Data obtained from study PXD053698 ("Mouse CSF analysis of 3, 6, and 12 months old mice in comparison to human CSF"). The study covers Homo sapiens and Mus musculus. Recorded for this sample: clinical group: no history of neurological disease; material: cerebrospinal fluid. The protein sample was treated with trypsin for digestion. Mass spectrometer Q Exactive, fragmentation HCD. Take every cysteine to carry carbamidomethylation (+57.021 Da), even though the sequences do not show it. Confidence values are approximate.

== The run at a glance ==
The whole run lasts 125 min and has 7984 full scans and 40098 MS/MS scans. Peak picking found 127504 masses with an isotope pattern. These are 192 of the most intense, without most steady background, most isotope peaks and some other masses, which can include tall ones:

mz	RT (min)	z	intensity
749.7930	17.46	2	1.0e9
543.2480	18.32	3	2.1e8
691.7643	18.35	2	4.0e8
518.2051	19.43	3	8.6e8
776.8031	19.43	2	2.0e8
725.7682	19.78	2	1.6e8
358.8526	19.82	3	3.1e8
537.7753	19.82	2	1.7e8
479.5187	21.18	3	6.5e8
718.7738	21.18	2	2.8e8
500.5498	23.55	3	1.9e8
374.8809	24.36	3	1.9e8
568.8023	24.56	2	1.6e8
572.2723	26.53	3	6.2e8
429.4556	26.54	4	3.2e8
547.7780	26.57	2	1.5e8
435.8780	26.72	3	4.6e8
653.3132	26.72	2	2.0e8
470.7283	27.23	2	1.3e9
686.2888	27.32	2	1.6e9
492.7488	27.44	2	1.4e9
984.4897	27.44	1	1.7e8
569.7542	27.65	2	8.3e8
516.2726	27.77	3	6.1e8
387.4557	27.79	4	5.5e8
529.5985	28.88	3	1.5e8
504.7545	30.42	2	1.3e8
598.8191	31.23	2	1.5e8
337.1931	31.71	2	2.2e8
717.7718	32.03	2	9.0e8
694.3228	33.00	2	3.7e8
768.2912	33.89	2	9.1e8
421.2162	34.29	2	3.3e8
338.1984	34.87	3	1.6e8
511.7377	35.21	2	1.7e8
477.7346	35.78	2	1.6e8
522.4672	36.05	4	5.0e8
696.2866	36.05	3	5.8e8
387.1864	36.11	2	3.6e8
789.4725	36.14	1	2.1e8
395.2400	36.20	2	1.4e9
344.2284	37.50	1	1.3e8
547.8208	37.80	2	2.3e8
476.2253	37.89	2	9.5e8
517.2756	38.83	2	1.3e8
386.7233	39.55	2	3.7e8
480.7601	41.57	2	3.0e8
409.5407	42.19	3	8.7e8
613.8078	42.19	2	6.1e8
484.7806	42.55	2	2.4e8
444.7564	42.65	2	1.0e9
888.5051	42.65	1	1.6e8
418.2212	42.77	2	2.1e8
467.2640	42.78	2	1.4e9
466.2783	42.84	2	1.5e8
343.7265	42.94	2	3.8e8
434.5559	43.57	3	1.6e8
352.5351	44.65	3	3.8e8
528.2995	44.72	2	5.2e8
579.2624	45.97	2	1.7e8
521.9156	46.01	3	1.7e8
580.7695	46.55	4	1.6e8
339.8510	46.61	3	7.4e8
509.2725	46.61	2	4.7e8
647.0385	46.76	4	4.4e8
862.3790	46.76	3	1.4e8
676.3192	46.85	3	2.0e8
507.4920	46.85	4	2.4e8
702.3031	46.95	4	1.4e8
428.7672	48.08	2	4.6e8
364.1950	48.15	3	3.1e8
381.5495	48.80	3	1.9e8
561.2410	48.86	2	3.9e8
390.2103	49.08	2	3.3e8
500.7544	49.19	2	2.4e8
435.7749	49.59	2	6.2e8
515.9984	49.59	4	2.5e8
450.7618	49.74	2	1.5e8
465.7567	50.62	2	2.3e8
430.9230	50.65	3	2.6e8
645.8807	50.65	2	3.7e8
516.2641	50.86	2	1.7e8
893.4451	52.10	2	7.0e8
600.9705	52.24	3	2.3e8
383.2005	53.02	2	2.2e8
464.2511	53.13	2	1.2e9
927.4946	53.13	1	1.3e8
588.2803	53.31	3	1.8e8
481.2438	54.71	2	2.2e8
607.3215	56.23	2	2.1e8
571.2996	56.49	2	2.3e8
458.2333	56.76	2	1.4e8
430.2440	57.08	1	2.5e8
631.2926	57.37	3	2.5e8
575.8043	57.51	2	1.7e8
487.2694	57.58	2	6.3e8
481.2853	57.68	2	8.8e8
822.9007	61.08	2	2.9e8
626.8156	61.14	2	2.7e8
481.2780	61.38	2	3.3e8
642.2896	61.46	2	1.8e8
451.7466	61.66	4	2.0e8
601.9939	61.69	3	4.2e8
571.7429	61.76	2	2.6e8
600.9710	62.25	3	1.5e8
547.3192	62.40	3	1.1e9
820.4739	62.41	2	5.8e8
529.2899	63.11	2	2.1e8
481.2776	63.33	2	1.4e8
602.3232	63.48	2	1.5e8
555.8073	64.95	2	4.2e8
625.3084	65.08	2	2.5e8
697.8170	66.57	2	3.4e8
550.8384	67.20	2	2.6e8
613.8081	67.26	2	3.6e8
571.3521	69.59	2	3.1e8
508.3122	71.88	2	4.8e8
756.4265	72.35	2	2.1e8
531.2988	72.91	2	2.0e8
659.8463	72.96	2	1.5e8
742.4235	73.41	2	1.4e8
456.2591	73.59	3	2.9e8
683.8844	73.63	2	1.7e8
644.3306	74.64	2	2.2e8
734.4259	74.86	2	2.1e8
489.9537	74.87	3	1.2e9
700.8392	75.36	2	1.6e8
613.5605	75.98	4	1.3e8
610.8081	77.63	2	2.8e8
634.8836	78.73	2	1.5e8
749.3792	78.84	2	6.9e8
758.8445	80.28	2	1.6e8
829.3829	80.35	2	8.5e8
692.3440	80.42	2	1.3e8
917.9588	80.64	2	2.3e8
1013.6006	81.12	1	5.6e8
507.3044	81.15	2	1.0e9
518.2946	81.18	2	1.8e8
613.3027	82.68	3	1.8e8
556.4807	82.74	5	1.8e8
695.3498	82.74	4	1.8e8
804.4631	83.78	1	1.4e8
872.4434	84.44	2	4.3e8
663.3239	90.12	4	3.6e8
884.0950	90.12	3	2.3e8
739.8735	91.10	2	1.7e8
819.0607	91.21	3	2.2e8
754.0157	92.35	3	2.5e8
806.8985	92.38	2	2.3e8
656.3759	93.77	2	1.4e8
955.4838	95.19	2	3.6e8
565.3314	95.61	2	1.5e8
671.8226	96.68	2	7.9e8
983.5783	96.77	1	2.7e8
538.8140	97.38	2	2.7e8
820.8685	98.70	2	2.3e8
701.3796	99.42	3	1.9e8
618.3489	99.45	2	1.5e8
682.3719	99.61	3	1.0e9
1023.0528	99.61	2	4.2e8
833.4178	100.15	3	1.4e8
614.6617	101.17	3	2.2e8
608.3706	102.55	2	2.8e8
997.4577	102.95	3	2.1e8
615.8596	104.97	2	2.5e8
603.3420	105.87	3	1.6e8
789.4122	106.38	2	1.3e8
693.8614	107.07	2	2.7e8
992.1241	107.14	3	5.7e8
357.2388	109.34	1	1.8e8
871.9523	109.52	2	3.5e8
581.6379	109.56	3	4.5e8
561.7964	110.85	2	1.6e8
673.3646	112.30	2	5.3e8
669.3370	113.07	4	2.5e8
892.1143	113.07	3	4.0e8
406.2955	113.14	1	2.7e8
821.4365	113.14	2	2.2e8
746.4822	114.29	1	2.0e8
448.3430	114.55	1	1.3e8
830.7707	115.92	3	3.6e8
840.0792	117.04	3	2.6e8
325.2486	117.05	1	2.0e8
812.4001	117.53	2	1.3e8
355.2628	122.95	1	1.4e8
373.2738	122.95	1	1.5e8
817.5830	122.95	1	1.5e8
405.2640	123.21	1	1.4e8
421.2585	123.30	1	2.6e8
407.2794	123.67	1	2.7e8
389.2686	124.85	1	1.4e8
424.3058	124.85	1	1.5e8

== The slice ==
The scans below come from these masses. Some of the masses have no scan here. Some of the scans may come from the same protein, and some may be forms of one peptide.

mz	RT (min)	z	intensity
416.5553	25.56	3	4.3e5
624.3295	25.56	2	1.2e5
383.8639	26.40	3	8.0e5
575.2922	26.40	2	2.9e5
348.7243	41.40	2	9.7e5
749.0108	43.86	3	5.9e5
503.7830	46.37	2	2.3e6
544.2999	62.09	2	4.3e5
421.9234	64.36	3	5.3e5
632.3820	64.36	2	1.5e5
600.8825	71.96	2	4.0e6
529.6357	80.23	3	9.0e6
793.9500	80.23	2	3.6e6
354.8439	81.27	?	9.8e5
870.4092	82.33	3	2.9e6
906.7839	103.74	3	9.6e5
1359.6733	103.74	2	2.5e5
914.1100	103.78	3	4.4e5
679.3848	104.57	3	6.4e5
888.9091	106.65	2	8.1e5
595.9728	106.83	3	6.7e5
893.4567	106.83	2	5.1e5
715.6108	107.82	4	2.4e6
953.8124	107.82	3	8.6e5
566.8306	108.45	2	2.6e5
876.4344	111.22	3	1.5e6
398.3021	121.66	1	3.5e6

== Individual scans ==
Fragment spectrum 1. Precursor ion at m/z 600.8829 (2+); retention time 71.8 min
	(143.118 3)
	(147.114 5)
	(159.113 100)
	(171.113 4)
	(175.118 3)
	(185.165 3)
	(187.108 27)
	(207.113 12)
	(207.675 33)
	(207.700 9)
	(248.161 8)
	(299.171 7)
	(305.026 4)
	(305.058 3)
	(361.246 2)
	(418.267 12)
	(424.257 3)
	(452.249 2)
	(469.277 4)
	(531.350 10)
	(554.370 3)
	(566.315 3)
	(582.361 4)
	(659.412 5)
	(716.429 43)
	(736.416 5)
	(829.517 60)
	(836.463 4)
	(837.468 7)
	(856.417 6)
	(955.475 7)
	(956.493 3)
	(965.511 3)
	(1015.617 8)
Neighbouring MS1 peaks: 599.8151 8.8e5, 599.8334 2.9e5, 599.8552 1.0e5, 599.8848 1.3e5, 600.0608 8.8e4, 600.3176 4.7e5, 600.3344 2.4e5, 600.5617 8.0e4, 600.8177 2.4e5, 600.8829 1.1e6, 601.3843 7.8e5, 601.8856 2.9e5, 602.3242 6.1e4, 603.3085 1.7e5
Matched peaks: no ion series assigned
Likeliest peptide: not identified

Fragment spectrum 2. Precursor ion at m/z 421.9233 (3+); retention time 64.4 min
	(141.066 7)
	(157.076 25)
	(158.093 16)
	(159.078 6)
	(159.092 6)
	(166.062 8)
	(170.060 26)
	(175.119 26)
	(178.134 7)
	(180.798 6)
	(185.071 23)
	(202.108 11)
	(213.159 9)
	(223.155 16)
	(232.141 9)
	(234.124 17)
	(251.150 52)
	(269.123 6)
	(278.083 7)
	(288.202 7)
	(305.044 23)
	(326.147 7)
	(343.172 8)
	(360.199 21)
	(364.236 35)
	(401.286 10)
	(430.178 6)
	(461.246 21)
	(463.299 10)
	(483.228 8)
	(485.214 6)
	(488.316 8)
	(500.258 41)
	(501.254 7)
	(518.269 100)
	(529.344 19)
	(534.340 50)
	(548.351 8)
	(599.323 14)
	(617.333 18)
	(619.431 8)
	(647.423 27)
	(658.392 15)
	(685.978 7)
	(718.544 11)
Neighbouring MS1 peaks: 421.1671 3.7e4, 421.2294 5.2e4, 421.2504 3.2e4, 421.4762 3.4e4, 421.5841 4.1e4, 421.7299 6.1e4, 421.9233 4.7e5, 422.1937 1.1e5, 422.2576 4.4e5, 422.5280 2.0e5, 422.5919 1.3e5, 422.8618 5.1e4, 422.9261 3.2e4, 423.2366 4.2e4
Matched peaks: internal GT-18 at 141.066, y_1-17 at 158.093, internal GT at 159.078, y_1 at 175.119, internal LV at 213.159, a_2 at 223.155, y_2 at 232.141, b_2 at 251.150, y_3-17 at 343.172, y_3 at 360.199, b_3 at 364.236, y_4 at 461.246, b_4 at 463.299, y_5-18 at 500.258, y_5 at 518.269, b_5 at 534.340, y_6-18 at 599.323, y_6 at 617.333, a_6 at 619.431, b_6 at 647.423
Likeliest peptide: LHLVALVGTQGR
Estimated confidence: 0.99

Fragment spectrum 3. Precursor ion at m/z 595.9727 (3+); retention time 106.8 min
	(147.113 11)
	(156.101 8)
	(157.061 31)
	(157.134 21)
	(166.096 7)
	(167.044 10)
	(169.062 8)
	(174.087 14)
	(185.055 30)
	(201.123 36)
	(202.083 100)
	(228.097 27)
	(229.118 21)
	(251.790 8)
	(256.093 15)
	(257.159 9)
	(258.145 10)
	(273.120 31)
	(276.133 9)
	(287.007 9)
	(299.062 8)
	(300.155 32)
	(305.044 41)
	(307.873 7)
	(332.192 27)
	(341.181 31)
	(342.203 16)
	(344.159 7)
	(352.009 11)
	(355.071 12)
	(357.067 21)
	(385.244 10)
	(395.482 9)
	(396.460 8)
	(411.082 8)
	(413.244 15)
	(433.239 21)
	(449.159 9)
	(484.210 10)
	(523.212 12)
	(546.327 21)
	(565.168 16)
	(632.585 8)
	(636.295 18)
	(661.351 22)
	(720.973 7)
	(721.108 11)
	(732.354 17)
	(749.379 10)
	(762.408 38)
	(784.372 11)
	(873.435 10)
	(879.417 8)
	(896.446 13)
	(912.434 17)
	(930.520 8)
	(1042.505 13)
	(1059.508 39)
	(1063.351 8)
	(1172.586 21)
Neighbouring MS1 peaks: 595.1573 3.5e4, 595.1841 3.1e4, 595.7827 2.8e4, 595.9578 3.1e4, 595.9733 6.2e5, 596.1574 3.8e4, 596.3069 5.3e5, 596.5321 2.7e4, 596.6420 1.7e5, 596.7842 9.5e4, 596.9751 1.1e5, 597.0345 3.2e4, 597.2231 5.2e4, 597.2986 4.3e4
Matched peaks: y_1 at 147.113, a_2 at 174.087, b_2-17 at 185.055, internal DL-28 at 201.123, b_2 at 202.083, internal DL at 229.118, b_3-17 at 256.093, y_2-18 at 257.159, y_2-17 at 258.145, b_3 at 273.120, internal FQ at 276.133, y_3 at 332.192, y_4 at 433.239, b_5 at 523.212, y_5 at 546.327, b_6 at 636.295, y_6 at 661.351, b_7-17 at 732.354, b_7 at 749.379, y_7 at 762.408, y_8-17 at 873.435, b_8-17 at 879.417, b_8 at 896.446
Likeliest peptide: SNALDIIFQTDLTGQK plus a sodium ion in place of a proton (+21.982 Da), site not determined
Estimated confidence: 0.90

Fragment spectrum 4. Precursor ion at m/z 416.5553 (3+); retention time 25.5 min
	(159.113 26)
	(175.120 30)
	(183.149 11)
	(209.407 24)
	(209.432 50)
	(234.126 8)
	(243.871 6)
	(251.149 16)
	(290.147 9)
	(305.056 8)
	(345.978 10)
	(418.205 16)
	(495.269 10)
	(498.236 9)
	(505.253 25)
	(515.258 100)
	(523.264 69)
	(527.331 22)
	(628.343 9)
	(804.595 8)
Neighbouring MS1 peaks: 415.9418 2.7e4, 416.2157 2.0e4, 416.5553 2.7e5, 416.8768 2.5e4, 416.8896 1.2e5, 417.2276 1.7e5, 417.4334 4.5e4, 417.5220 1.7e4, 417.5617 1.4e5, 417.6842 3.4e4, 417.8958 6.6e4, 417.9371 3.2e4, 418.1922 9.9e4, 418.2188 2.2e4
Matched peaks: y_1 at 175.120, b_2 at 251.149, y_2 at 290.147, y_3 at 418.205, a_6 at 495.269, y_4-17 at 498.236, b_6-18 at 505.253, y_4 at 515.258, b_6 at 523.264, y_5 at 628.343
Likeliest peptide: LHGGSAPLPQDR
Estimated confidence: 0.99

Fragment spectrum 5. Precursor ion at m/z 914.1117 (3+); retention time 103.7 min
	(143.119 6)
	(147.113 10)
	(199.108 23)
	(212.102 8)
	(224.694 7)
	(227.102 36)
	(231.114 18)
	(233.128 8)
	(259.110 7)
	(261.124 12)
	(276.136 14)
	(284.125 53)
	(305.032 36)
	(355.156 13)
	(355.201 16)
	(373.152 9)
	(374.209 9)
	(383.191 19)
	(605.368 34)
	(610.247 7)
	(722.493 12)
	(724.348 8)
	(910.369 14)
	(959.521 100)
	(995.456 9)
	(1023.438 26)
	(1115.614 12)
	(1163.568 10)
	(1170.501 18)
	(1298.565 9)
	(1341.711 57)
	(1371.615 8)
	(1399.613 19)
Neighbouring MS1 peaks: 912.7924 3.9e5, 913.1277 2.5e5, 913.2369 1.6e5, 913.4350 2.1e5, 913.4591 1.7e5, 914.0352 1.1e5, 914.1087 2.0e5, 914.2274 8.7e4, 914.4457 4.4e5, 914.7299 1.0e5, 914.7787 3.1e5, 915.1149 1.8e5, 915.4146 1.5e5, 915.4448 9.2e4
Matched peaks: y_1 at 147.113, internal TP at 199.108, internal EP at 227.102, internal PY-28 at 233.128, internal PY at 261.124, internal FQ at 276.136, internal PEG at 284.125, internal PYI at 374.209, internal PEGV at 383.191, y_5 at 605.368, b_9 at 910.369, y_8 at 959.521, b_10 at 1023.438, y_10 at 1115.614, b_11 at 1170.501, b_12 at 1298.565, y_12 at 1341.711, a_13 at 1371.615, b_13 at 1399.613
Likeliest peptide: GAGPESEPYIFQTPEGVPEQPTFLK with a sodium ion in place of a proton (+21.982 Da) (unlocalised)
Estimated confidence: 0.40

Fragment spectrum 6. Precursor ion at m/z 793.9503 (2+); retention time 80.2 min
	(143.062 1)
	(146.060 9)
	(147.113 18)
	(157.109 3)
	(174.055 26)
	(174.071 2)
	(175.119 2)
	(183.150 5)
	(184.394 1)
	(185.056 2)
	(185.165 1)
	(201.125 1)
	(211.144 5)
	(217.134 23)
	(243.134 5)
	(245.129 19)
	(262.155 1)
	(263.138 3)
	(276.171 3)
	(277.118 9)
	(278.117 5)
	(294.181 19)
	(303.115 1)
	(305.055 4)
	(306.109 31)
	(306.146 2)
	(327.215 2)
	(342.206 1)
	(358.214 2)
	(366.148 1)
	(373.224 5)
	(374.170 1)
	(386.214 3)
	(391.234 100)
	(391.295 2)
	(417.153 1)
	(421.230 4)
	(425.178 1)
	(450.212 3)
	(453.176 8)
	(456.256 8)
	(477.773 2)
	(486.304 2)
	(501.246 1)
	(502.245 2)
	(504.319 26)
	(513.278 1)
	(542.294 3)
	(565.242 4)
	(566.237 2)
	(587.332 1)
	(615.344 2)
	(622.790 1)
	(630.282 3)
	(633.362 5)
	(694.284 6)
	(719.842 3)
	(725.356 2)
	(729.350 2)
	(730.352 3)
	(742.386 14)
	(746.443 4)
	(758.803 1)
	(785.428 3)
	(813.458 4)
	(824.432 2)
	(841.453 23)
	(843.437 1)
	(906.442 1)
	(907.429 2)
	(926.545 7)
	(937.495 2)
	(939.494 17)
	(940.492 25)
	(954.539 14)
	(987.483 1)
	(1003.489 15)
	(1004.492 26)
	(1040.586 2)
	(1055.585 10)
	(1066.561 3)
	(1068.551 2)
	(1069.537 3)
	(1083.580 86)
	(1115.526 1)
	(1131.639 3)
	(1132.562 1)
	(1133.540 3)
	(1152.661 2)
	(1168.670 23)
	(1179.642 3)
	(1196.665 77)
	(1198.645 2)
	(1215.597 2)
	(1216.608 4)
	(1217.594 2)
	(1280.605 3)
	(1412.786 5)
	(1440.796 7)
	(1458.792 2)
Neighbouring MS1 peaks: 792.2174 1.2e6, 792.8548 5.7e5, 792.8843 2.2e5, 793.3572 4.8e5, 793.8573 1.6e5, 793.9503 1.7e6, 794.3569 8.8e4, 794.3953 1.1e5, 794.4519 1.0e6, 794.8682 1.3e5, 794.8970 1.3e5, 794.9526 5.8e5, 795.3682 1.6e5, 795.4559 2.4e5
Matched peaks: y_1 at 147.113, internal LP-28 at 183.150, internal LP at 211.144, internal PF-28 at 217.134, internal LE at 243.134, internal PF at 245.129, y_2-18 at 276.171, y_2 at 294.181, b_3 at 327.215, internal VLE at 342.206, internal LPF at 358.214, y_3-18 at 373.224, y_3 at 391.234, b_8^2 at 421.230, b_4 at 456.256, b_9^2 at 477.773, y_4 at 504.319, b_5 at 513.278, b_10^2 at 542.294, y_5 at 633.362, b_7-17 at 725.356, b_7 at 742.386, y_6 at 746.443, a_8 at 813.458, b_8-17 at 824.432, b_8 at 841.453, a_9 at 926.545, b_9 at 954.539, a_10 at 1055.585, b_10-17 at 1066.561, b_10 at 1083.580, y_10 at 1131.639, a_11 at 1168.670, b_11-17 at 1179.642, b_11 at 1196.665, y_13-18 at 1412.786, b_13 at 1440.796
Likeliest peptide: RVAEGTQVLELPFK
Estimated confidence: 0.99

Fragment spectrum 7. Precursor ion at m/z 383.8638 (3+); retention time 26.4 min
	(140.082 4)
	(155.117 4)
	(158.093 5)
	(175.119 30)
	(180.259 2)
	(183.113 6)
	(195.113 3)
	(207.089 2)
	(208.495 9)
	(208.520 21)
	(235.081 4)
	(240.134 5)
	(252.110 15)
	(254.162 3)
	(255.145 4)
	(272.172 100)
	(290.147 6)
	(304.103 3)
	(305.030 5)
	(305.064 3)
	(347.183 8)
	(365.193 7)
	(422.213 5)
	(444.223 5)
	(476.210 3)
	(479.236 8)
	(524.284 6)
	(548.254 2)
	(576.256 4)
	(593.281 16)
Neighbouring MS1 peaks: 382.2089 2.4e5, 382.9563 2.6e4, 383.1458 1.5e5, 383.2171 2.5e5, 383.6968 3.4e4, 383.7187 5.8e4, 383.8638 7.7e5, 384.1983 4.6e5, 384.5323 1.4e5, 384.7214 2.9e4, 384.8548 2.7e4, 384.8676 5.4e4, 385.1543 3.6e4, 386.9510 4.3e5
Matched peaks: y_1-17 at 158.093, y_1 at 175.119, b_2-17 at 235.081, b_2 at 252.110, y_2-18 at 254.162, y_2-17 at 255.145, y_2 at 272.172, b_3-18 at 347.183, b_3 at 365.193, b_4 at 422.213, y_4 at 444.223, b_5 at 479.236, b_6-17 at 576.256, b_6 at 593.281
Likeliest peptide: HNLGGNLGDPR
Estimated confidence: 0.99

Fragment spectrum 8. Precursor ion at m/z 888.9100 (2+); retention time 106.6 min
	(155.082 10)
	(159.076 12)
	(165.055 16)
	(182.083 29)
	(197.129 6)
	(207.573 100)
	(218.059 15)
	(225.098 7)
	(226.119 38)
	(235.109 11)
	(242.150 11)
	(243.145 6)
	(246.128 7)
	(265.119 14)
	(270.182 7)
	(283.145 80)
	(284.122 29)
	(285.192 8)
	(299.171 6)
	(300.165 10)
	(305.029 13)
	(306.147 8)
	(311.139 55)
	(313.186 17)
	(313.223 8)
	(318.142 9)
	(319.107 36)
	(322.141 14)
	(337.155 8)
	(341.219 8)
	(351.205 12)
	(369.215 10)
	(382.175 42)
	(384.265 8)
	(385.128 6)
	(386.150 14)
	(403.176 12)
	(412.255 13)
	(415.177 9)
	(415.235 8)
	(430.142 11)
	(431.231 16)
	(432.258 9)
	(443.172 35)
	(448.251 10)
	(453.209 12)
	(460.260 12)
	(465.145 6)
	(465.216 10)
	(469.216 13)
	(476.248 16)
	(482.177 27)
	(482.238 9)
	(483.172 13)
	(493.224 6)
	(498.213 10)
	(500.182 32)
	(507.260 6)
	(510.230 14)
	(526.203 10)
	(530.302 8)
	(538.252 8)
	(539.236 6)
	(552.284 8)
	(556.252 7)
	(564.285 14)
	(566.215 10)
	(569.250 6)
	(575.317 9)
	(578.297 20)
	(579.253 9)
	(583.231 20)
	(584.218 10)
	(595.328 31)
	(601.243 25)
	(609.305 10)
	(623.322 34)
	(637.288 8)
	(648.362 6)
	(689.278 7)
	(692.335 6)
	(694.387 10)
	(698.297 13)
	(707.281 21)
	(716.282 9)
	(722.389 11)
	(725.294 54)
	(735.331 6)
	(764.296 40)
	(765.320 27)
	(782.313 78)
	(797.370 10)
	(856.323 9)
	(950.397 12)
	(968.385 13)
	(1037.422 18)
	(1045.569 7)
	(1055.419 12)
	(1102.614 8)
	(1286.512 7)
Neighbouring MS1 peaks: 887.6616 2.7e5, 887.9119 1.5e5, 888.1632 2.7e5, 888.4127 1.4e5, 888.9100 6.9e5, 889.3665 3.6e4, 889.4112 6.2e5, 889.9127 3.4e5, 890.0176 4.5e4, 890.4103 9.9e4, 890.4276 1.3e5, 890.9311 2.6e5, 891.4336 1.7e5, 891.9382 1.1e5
Matched peaks: y_1 at 182.083, internal AGL at 242.150, y_2-18 at 265.119, internal GLV at 270.182, a_2 at 283.145, internal YAA at 306.147, b_2 at 311.139, internal AAGL at 313.186, internal CGT at 319.107, y_3-18 at 322.141, internal AGLV at 341.219, b_3 at 382.175, internal PQC at 386.150, internal GPQC at 443.172, b_4 at 453.209, internal WGPQ at 469.216, y_4-18 at 482.177, a_5 at 482.238, y_4 at 500.182, b_5 at 510.230, a_6 at 595.328, b_6 at 623.322, y_6-18 at 707.281, b_7 at 722.389, y_6 at 725.294, y_7-18 at 764.296, y_7 at 782.313, y_8-18 at 950.397, y_8 at 968.385, y_9-18 at 1037.422, y_9 at 1055.419
Likeliest peptide: FYAAGLVSWGPQCGTY
Estimated confidence: 0.99

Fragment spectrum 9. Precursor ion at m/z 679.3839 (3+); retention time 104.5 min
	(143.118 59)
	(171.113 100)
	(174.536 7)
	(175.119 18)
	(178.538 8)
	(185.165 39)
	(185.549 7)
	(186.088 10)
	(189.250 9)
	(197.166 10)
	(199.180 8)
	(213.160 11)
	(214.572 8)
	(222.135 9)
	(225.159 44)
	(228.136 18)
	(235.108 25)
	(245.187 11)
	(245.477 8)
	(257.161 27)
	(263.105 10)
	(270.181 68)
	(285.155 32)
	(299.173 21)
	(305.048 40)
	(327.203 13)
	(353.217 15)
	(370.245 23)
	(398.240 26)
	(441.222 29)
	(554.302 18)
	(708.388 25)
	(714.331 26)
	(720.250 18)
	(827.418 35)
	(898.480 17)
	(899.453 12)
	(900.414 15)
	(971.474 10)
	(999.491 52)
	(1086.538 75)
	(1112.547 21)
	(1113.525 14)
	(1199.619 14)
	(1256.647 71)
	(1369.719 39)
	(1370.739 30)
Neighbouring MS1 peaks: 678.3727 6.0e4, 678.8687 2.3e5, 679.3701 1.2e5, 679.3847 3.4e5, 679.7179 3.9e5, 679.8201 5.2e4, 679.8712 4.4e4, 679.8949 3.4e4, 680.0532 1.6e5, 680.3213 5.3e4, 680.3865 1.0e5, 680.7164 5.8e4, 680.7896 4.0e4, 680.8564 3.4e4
Matched peaks: a_2 at 143.118, b_2 at 171.113, y_1 at 175.119, internal VI-28 at 185.165, internal GAG at 186.088, internal VI at 213.160, internal AGV at 228.136, b_3 at 270.181, internal GAGV at 285.155, internal IGAG at 299.173, internal GVIG at 327.203, y_3 at 441.222, y_4 at 554.302, y_5 at 714.331, y_6 at 827.418, y_8 at 999.491, y_9 at 1086.538, y_10 at 1199.619, y_11 at 1256.647, y_12 at 1369.719
Likeliest peptide: VAVIGAGVIGLSTALCIHER
Estimated confidence: 0.99

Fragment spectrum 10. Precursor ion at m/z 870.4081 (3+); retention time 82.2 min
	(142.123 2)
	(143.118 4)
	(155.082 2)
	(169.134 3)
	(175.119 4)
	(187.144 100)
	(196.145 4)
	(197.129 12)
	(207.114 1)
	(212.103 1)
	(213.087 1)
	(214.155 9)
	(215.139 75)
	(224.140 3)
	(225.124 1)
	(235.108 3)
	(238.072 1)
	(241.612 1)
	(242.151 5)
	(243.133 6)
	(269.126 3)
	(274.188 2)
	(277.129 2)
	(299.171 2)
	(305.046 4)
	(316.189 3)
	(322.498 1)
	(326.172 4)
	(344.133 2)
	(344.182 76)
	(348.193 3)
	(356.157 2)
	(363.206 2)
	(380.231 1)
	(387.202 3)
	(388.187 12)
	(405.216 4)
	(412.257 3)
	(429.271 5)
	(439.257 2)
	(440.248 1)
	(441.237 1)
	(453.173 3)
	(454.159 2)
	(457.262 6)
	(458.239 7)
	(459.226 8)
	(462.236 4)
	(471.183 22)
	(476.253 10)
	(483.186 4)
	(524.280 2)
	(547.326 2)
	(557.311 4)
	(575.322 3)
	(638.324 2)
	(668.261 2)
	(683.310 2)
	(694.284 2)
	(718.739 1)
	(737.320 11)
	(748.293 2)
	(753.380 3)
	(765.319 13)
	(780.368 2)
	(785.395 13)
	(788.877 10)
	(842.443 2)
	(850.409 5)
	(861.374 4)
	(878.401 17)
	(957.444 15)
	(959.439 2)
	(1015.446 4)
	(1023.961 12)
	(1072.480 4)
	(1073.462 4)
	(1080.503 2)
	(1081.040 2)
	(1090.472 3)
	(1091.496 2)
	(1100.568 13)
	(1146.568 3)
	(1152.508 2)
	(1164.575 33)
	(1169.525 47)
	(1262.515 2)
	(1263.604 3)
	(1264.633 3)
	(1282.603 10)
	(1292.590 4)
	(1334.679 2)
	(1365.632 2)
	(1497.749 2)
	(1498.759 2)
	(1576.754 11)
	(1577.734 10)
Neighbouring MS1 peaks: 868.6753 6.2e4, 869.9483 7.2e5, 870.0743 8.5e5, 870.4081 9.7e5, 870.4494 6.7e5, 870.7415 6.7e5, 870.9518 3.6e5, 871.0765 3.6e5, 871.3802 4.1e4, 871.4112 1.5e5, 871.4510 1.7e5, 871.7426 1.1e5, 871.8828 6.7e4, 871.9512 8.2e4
Matched peaks: no ion series assigned
Likeliest peptide: unidentified

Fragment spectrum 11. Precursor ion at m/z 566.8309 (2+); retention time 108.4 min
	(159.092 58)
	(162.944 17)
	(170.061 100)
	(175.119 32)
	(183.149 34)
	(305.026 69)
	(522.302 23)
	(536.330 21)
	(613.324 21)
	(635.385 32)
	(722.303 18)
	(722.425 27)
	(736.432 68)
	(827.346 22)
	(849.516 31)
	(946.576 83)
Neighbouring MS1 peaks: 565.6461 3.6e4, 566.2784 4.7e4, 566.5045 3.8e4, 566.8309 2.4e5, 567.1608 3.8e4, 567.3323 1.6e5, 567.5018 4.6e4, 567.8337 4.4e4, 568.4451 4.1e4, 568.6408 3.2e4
Matched peaks: imm(W) at 159.092, y_1 at 175.119, y_4 at 522.302, y_5 at 635.385, y_6 at 736.432, y_7 at 849.516, y_8 at 946.576
Likeliest peptide: WPITILSFR
Estimated confidence: 0.99

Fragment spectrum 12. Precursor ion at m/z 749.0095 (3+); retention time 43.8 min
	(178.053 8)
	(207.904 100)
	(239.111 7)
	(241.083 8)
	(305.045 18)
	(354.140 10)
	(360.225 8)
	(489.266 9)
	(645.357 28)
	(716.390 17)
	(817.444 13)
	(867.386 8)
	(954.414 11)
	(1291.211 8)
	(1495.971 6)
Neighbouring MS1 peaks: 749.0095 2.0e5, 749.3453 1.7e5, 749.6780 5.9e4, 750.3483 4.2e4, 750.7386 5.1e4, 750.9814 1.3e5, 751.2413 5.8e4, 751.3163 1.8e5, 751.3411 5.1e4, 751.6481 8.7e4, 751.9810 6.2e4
Matched peaks: b_3 at 354.140, y_3 at 360.225, y_4 at 489.266, y_6 at 645.357, y_7 at 716.390, y_8 at 817.444, b_8 at 867.386, b_9 at 954.414
Likeliest peptide: SEHPESSLSSEEETAGVENVK
Estimated confidence: 0.90

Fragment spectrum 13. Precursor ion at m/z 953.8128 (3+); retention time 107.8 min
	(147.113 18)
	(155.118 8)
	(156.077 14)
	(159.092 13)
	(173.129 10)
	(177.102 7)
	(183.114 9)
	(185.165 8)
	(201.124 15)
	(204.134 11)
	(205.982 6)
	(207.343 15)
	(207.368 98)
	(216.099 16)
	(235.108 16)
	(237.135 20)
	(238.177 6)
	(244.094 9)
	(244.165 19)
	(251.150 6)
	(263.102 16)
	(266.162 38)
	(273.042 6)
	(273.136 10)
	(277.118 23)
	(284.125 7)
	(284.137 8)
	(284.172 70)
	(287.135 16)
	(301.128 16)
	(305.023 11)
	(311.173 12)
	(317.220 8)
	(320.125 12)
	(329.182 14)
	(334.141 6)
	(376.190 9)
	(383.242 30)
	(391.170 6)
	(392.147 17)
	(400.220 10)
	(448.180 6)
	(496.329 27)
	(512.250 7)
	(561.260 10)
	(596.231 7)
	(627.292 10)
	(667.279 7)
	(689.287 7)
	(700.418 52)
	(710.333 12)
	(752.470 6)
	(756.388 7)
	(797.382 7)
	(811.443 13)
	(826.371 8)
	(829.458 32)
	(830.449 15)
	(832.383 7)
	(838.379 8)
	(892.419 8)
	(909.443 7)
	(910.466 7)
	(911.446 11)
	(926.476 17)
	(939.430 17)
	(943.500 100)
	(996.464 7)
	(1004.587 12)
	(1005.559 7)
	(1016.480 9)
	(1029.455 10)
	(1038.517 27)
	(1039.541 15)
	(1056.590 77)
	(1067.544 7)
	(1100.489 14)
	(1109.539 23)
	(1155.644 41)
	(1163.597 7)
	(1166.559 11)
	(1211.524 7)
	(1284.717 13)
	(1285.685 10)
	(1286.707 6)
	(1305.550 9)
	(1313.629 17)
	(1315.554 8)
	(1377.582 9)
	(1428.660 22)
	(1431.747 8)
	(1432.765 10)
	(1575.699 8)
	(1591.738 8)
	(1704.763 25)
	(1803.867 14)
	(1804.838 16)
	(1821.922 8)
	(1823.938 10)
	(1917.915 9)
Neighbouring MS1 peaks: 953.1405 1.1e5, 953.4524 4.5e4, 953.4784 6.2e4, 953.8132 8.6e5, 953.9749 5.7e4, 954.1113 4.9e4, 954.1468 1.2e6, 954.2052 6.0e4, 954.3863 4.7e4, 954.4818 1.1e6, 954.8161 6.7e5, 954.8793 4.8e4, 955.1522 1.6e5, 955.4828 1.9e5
Matched peaks: y_1 at 147.113, a_2 at 173.129, b_2-18 at 183.114, b_2 at 201.124, internal SQ at 216.099, internal FD-28 at 235.108, internal HV at 237.135, internal NE at 244.094, internal LH at 251.150, internal FD at 263.102, y_2-18 at 266.162, internal FE at 277.118, y_2 at 284.172, internal SQA at 287.135, b_3-18 at 311.173, internal GFD at 320.125, b_3 at 329.182, internal EGF at 334.141, internal FEV at 376.190, y_3 at 383.242, internal DFE at 392.147, b_4 at 400.220, internal NEGF at 448.180, y_4 at 496.329, b_6 at 689.287, y_6 at 700.418, y_7-18 at 811.443, y_7 at 829.458, y_16^2 at 911.446, y_8-17 at 926.476, b_8 at 939.430, y_8 at 943.500, b_9 at 1038.517, y_9-17 at 1039.541, y_9 at 1056.590, b_20-17^2 at 1100.489, b_10 at 1109.539, y_10 at 1155.644, b_11 at 1166.559, y_11 at 1284.717, b_12 at 1313.629, b_13 at 1428.660, y_12 at 1431.747, b_14 at 1575.699, b_15 at 1704.763, b_16 at 1803.867, y_16 at 1821.922
Likeliest peptide: ISQACELHVAGFDFEVLNEGFLVHK
Estimated confidence: 0.99

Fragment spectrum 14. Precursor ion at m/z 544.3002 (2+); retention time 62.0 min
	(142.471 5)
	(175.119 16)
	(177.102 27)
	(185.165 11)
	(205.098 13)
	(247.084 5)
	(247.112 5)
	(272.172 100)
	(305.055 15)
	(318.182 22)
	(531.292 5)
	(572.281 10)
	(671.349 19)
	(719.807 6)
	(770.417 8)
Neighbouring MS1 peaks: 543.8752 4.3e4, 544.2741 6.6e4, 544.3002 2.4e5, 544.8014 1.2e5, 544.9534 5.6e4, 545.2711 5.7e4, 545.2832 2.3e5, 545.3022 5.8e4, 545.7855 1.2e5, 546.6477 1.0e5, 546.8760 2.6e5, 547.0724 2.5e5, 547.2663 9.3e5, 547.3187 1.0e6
Matched peaks: y_1 at 175.119, a_2 at 177.102, b_2 at 205.098, y_2 at 272.172, b_3 at 318.182, y_5 at 572.281, y_6 at 671.349, y_7 at 770.417
Likeliest peptide: GFLVVQGDPR
Estimated confidence: 0.99

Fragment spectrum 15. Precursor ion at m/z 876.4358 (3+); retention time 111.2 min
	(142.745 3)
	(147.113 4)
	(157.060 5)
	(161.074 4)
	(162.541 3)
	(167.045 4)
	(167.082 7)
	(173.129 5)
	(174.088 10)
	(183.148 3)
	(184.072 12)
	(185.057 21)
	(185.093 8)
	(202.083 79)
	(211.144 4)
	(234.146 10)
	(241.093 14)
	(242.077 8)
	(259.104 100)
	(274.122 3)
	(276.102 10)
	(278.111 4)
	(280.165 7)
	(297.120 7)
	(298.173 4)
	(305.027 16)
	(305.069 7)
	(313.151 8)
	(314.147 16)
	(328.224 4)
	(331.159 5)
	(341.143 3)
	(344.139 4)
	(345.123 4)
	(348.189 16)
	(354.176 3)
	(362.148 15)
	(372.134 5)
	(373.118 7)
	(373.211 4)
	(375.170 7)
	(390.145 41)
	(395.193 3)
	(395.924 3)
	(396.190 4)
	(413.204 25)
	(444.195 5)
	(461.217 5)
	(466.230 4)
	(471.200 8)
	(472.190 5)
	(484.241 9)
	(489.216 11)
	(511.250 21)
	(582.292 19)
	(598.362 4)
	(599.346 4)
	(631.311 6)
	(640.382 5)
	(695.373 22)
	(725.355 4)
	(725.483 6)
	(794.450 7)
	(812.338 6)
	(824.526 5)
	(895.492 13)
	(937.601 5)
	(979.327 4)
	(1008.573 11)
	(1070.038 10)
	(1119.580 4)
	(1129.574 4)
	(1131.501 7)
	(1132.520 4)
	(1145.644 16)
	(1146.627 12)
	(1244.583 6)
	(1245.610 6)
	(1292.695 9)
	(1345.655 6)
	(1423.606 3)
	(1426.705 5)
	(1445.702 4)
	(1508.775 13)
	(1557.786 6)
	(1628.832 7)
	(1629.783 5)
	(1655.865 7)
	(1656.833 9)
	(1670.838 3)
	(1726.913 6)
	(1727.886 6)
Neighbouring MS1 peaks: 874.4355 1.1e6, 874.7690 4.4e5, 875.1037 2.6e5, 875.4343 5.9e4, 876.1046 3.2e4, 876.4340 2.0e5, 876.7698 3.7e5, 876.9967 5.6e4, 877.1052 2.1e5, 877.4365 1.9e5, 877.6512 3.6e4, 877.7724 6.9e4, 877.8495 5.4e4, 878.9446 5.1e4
Matched peaks: y_1 at 147.113, internal PS-18 at 167.082, a_2 at 174.088, b_2-18 at 184.072, b_2-17 at 185.057, internal PS at 185.093, b_2 at 202.083, y_2 at 234.146, b_3-18 at 241.093, b_3-17 at 242.077, b_3 at 259.104, internal SGM at 276.102, y_3-17 at 331.159, y_3 at 348.189, a_4 at 362.148, b_4-18 at 372.134, b_4-17 at 373.118, internal SGMV at 375.170, b_4 at 390.145, internal PSLD at 413.204, a_5 at 461.217, b_5-18 at 471.200, b_5-17 at 472.190, internal PSLDA at 484.241, b_5 at 489.216, y_4 at 511.250, y_5 at 582.292, internal PSLDAF at 631.311, y_6 at 695.373, y_7 at 794.450, y_8 at 895.492, y_9 at 1008.573, y_19^2 at 1070.038, y_20^2 at 1119.580, y_10 at 1145.644, y_11 at 1292.695, y_13 at 1508.775, y_14 at 1655.865, y_15 at 1726.913
Likeliest peptide: NSGMVPSLDAFSEFHLTVLAYNSK
Estimated confidence: 0.99

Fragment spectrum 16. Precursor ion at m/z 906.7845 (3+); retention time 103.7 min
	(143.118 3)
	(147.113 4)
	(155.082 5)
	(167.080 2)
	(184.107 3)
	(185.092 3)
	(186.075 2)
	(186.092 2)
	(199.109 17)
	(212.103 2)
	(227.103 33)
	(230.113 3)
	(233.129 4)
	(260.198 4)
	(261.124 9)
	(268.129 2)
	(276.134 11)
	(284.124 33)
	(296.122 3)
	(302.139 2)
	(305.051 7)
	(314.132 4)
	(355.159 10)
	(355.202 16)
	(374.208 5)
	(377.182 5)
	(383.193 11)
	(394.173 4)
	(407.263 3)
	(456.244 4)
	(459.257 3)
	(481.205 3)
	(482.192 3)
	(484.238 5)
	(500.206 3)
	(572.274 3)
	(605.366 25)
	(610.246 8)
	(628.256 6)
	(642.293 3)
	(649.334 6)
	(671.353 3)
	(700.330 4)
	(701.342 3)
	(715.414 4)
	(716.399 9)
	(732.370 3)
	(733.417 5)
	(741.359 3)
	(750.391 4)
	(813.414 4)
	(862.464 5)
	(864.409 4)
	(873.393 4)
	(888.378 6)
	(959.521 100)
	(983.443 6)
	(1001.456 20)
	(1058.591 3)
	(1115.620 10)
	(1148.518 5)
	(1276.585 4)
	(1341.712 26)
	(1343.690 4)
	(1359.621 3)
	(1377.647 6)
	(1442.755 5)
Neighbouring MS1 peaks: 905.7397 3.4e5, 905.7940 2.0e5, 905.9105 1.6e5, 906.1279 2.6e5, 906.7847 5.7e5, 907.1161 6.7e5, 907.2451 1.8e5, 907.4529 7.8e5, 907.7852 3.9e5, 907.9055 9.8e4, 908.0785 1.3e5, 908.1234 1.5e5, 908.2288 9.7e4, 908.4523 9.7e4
Matched peaks: y_1 at 147.113, internal GP at 155.082, internal TP at 199.109, internal QT-18 at 212.103, internal PE at 227.103, internal QT at 230.113, internal PY-28 at 233.129, y_2 at 260.198, internal PY at 261.124, internal FQ at 276.134, internal GPE at 284.124, internal PEQ at 355.159, internal PYI at 374.208, internal FQT at 377.182, internal PEGV at 383.193, b_5-18 at 394.173, y_3 at 407.263, internal PTFL at 459.257, b_6-18 at 481.205, y_5 at 605.366, b_7-18 at 610.246, b_7 at 628.256, internal PYIFQ at 649.334, y_12^2 at 671.353, internal PEQPTF at 700.330, y_6-18 at 715.414, y_6-17 at 716.399, y_6 at 733.417, y_7 at 862.464, b_9 at 888.378, y_8 at 959.521, b_10-18 at 983.443, b_10 at 1001.456, y_9 at 1058.591, y_10 at 1115.620, b_11 at 1148.518, b_12 at 1276.585, y_12 at 1341.712, b_13-18 at 1359.621, b_13 at 1377.647, y_13 at 1442.755
Likeliest peptide: GAGPESEPYIFQTPEGVPEQPTFLK
Estimated confidence: 0.99

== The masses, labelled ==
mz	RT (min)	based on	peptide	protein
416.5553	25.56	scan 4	LHGGSAPLPQDR	SORL1
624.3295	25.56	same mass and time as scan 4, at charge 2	LHGGSAPLPQDR	SORL1
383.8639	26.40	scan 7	HNLGGNLGDPR	DDR1
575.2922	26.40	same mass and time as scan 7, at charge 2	HNLGGNLGDPR	DDR1
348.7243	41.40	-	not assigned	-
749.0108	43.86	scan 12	SEHPESSLSSEEETAGVENVK	PTPRN2
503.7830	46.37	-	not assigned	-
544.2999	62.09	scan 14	GFLVVQGDPR	SORL1
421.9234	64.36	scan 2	LHLVALVGTQGR	DDR1
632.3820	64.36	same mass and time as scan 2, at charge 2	LHLVALVGTQGR	DDR1
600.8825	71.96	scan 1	not assigned	-
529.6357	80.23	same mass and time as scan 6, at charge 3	RVAEGTQVLELPFK	SERPINC1
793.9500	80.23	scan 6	RVAEGTQVLELPFK	SERPINC1
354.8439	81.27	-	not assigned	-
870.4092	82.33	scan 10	not assigned	-
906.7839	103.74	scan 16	GAGPESEPYIFQTPEGVPEQPTFLK	CHL1
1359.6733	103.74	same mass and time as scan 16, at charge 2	GAGPESEPYIFQTPEGVPEQPTFLK	CHL1
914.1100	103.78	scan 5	GAGPESEPYIFQTPEGVPEQPTFLK plus a sodium ion in place of a proton (+21.982 Da), site not determined (only a guess)	CHL1, if the peptide is right
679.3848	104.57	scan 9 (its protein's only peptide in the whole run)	VAVIGAGVIGLSTALCIHER	Dao (rests on one peptide)
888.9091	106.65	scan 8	FYAAGLVSWGPQCGTY	C1S
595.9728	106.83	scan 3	SNALDIIFQTDLTGQK and a sodium ion in place of a proton (+21.982 Da), position not fixed by the fragments	C1S
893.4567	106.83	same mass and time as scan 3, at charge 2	SNALDIIFQTDLTGQK and a sodium ion in place of a proton (+21.982 Da), position not fixed by the fragments	C1S
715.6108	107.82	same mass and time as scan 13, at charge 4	ISQACELHVAGFDFEVLNEGFLVHK	B4GAT1
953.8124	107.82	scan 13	ISQACELHVAGFDFEVLNEGFLVHK	B4GAT1
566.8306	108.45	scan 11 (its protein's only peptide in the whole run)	WPITILSFR	MYRF (rests on one peptide)
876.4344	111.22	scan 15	NSGMVPSLDAFSEFHLTVLAYNSK	CHL1
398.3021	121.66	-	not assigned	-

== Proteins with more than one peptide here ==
- Scans 2 and 7: 2 peptides of Epithelial discoidin domain-containing receptor 1 (DDR1, Q08345). These scans cover residues 94-105 and 320-330 of its 913 residues.
- Scans 3 and 8: 2 peptides of Complement C1s subcomponent (C1S, P09871). These scans cover residues 265-280 and 647-662 of its 688 residues.
- Scans 4 and 14: 2 peptides of Sortilin-related receptor (SORL1, Q92673). These scans cover residues 35-56 of its 2214 residues.
- Scans 15 and 16: 2 peptides of Neural cell adhesion molecule L1-like protein (CHL1, O00533). These scans cover residues 875-923 of its 1208 residues. Scan 5 may belong here too.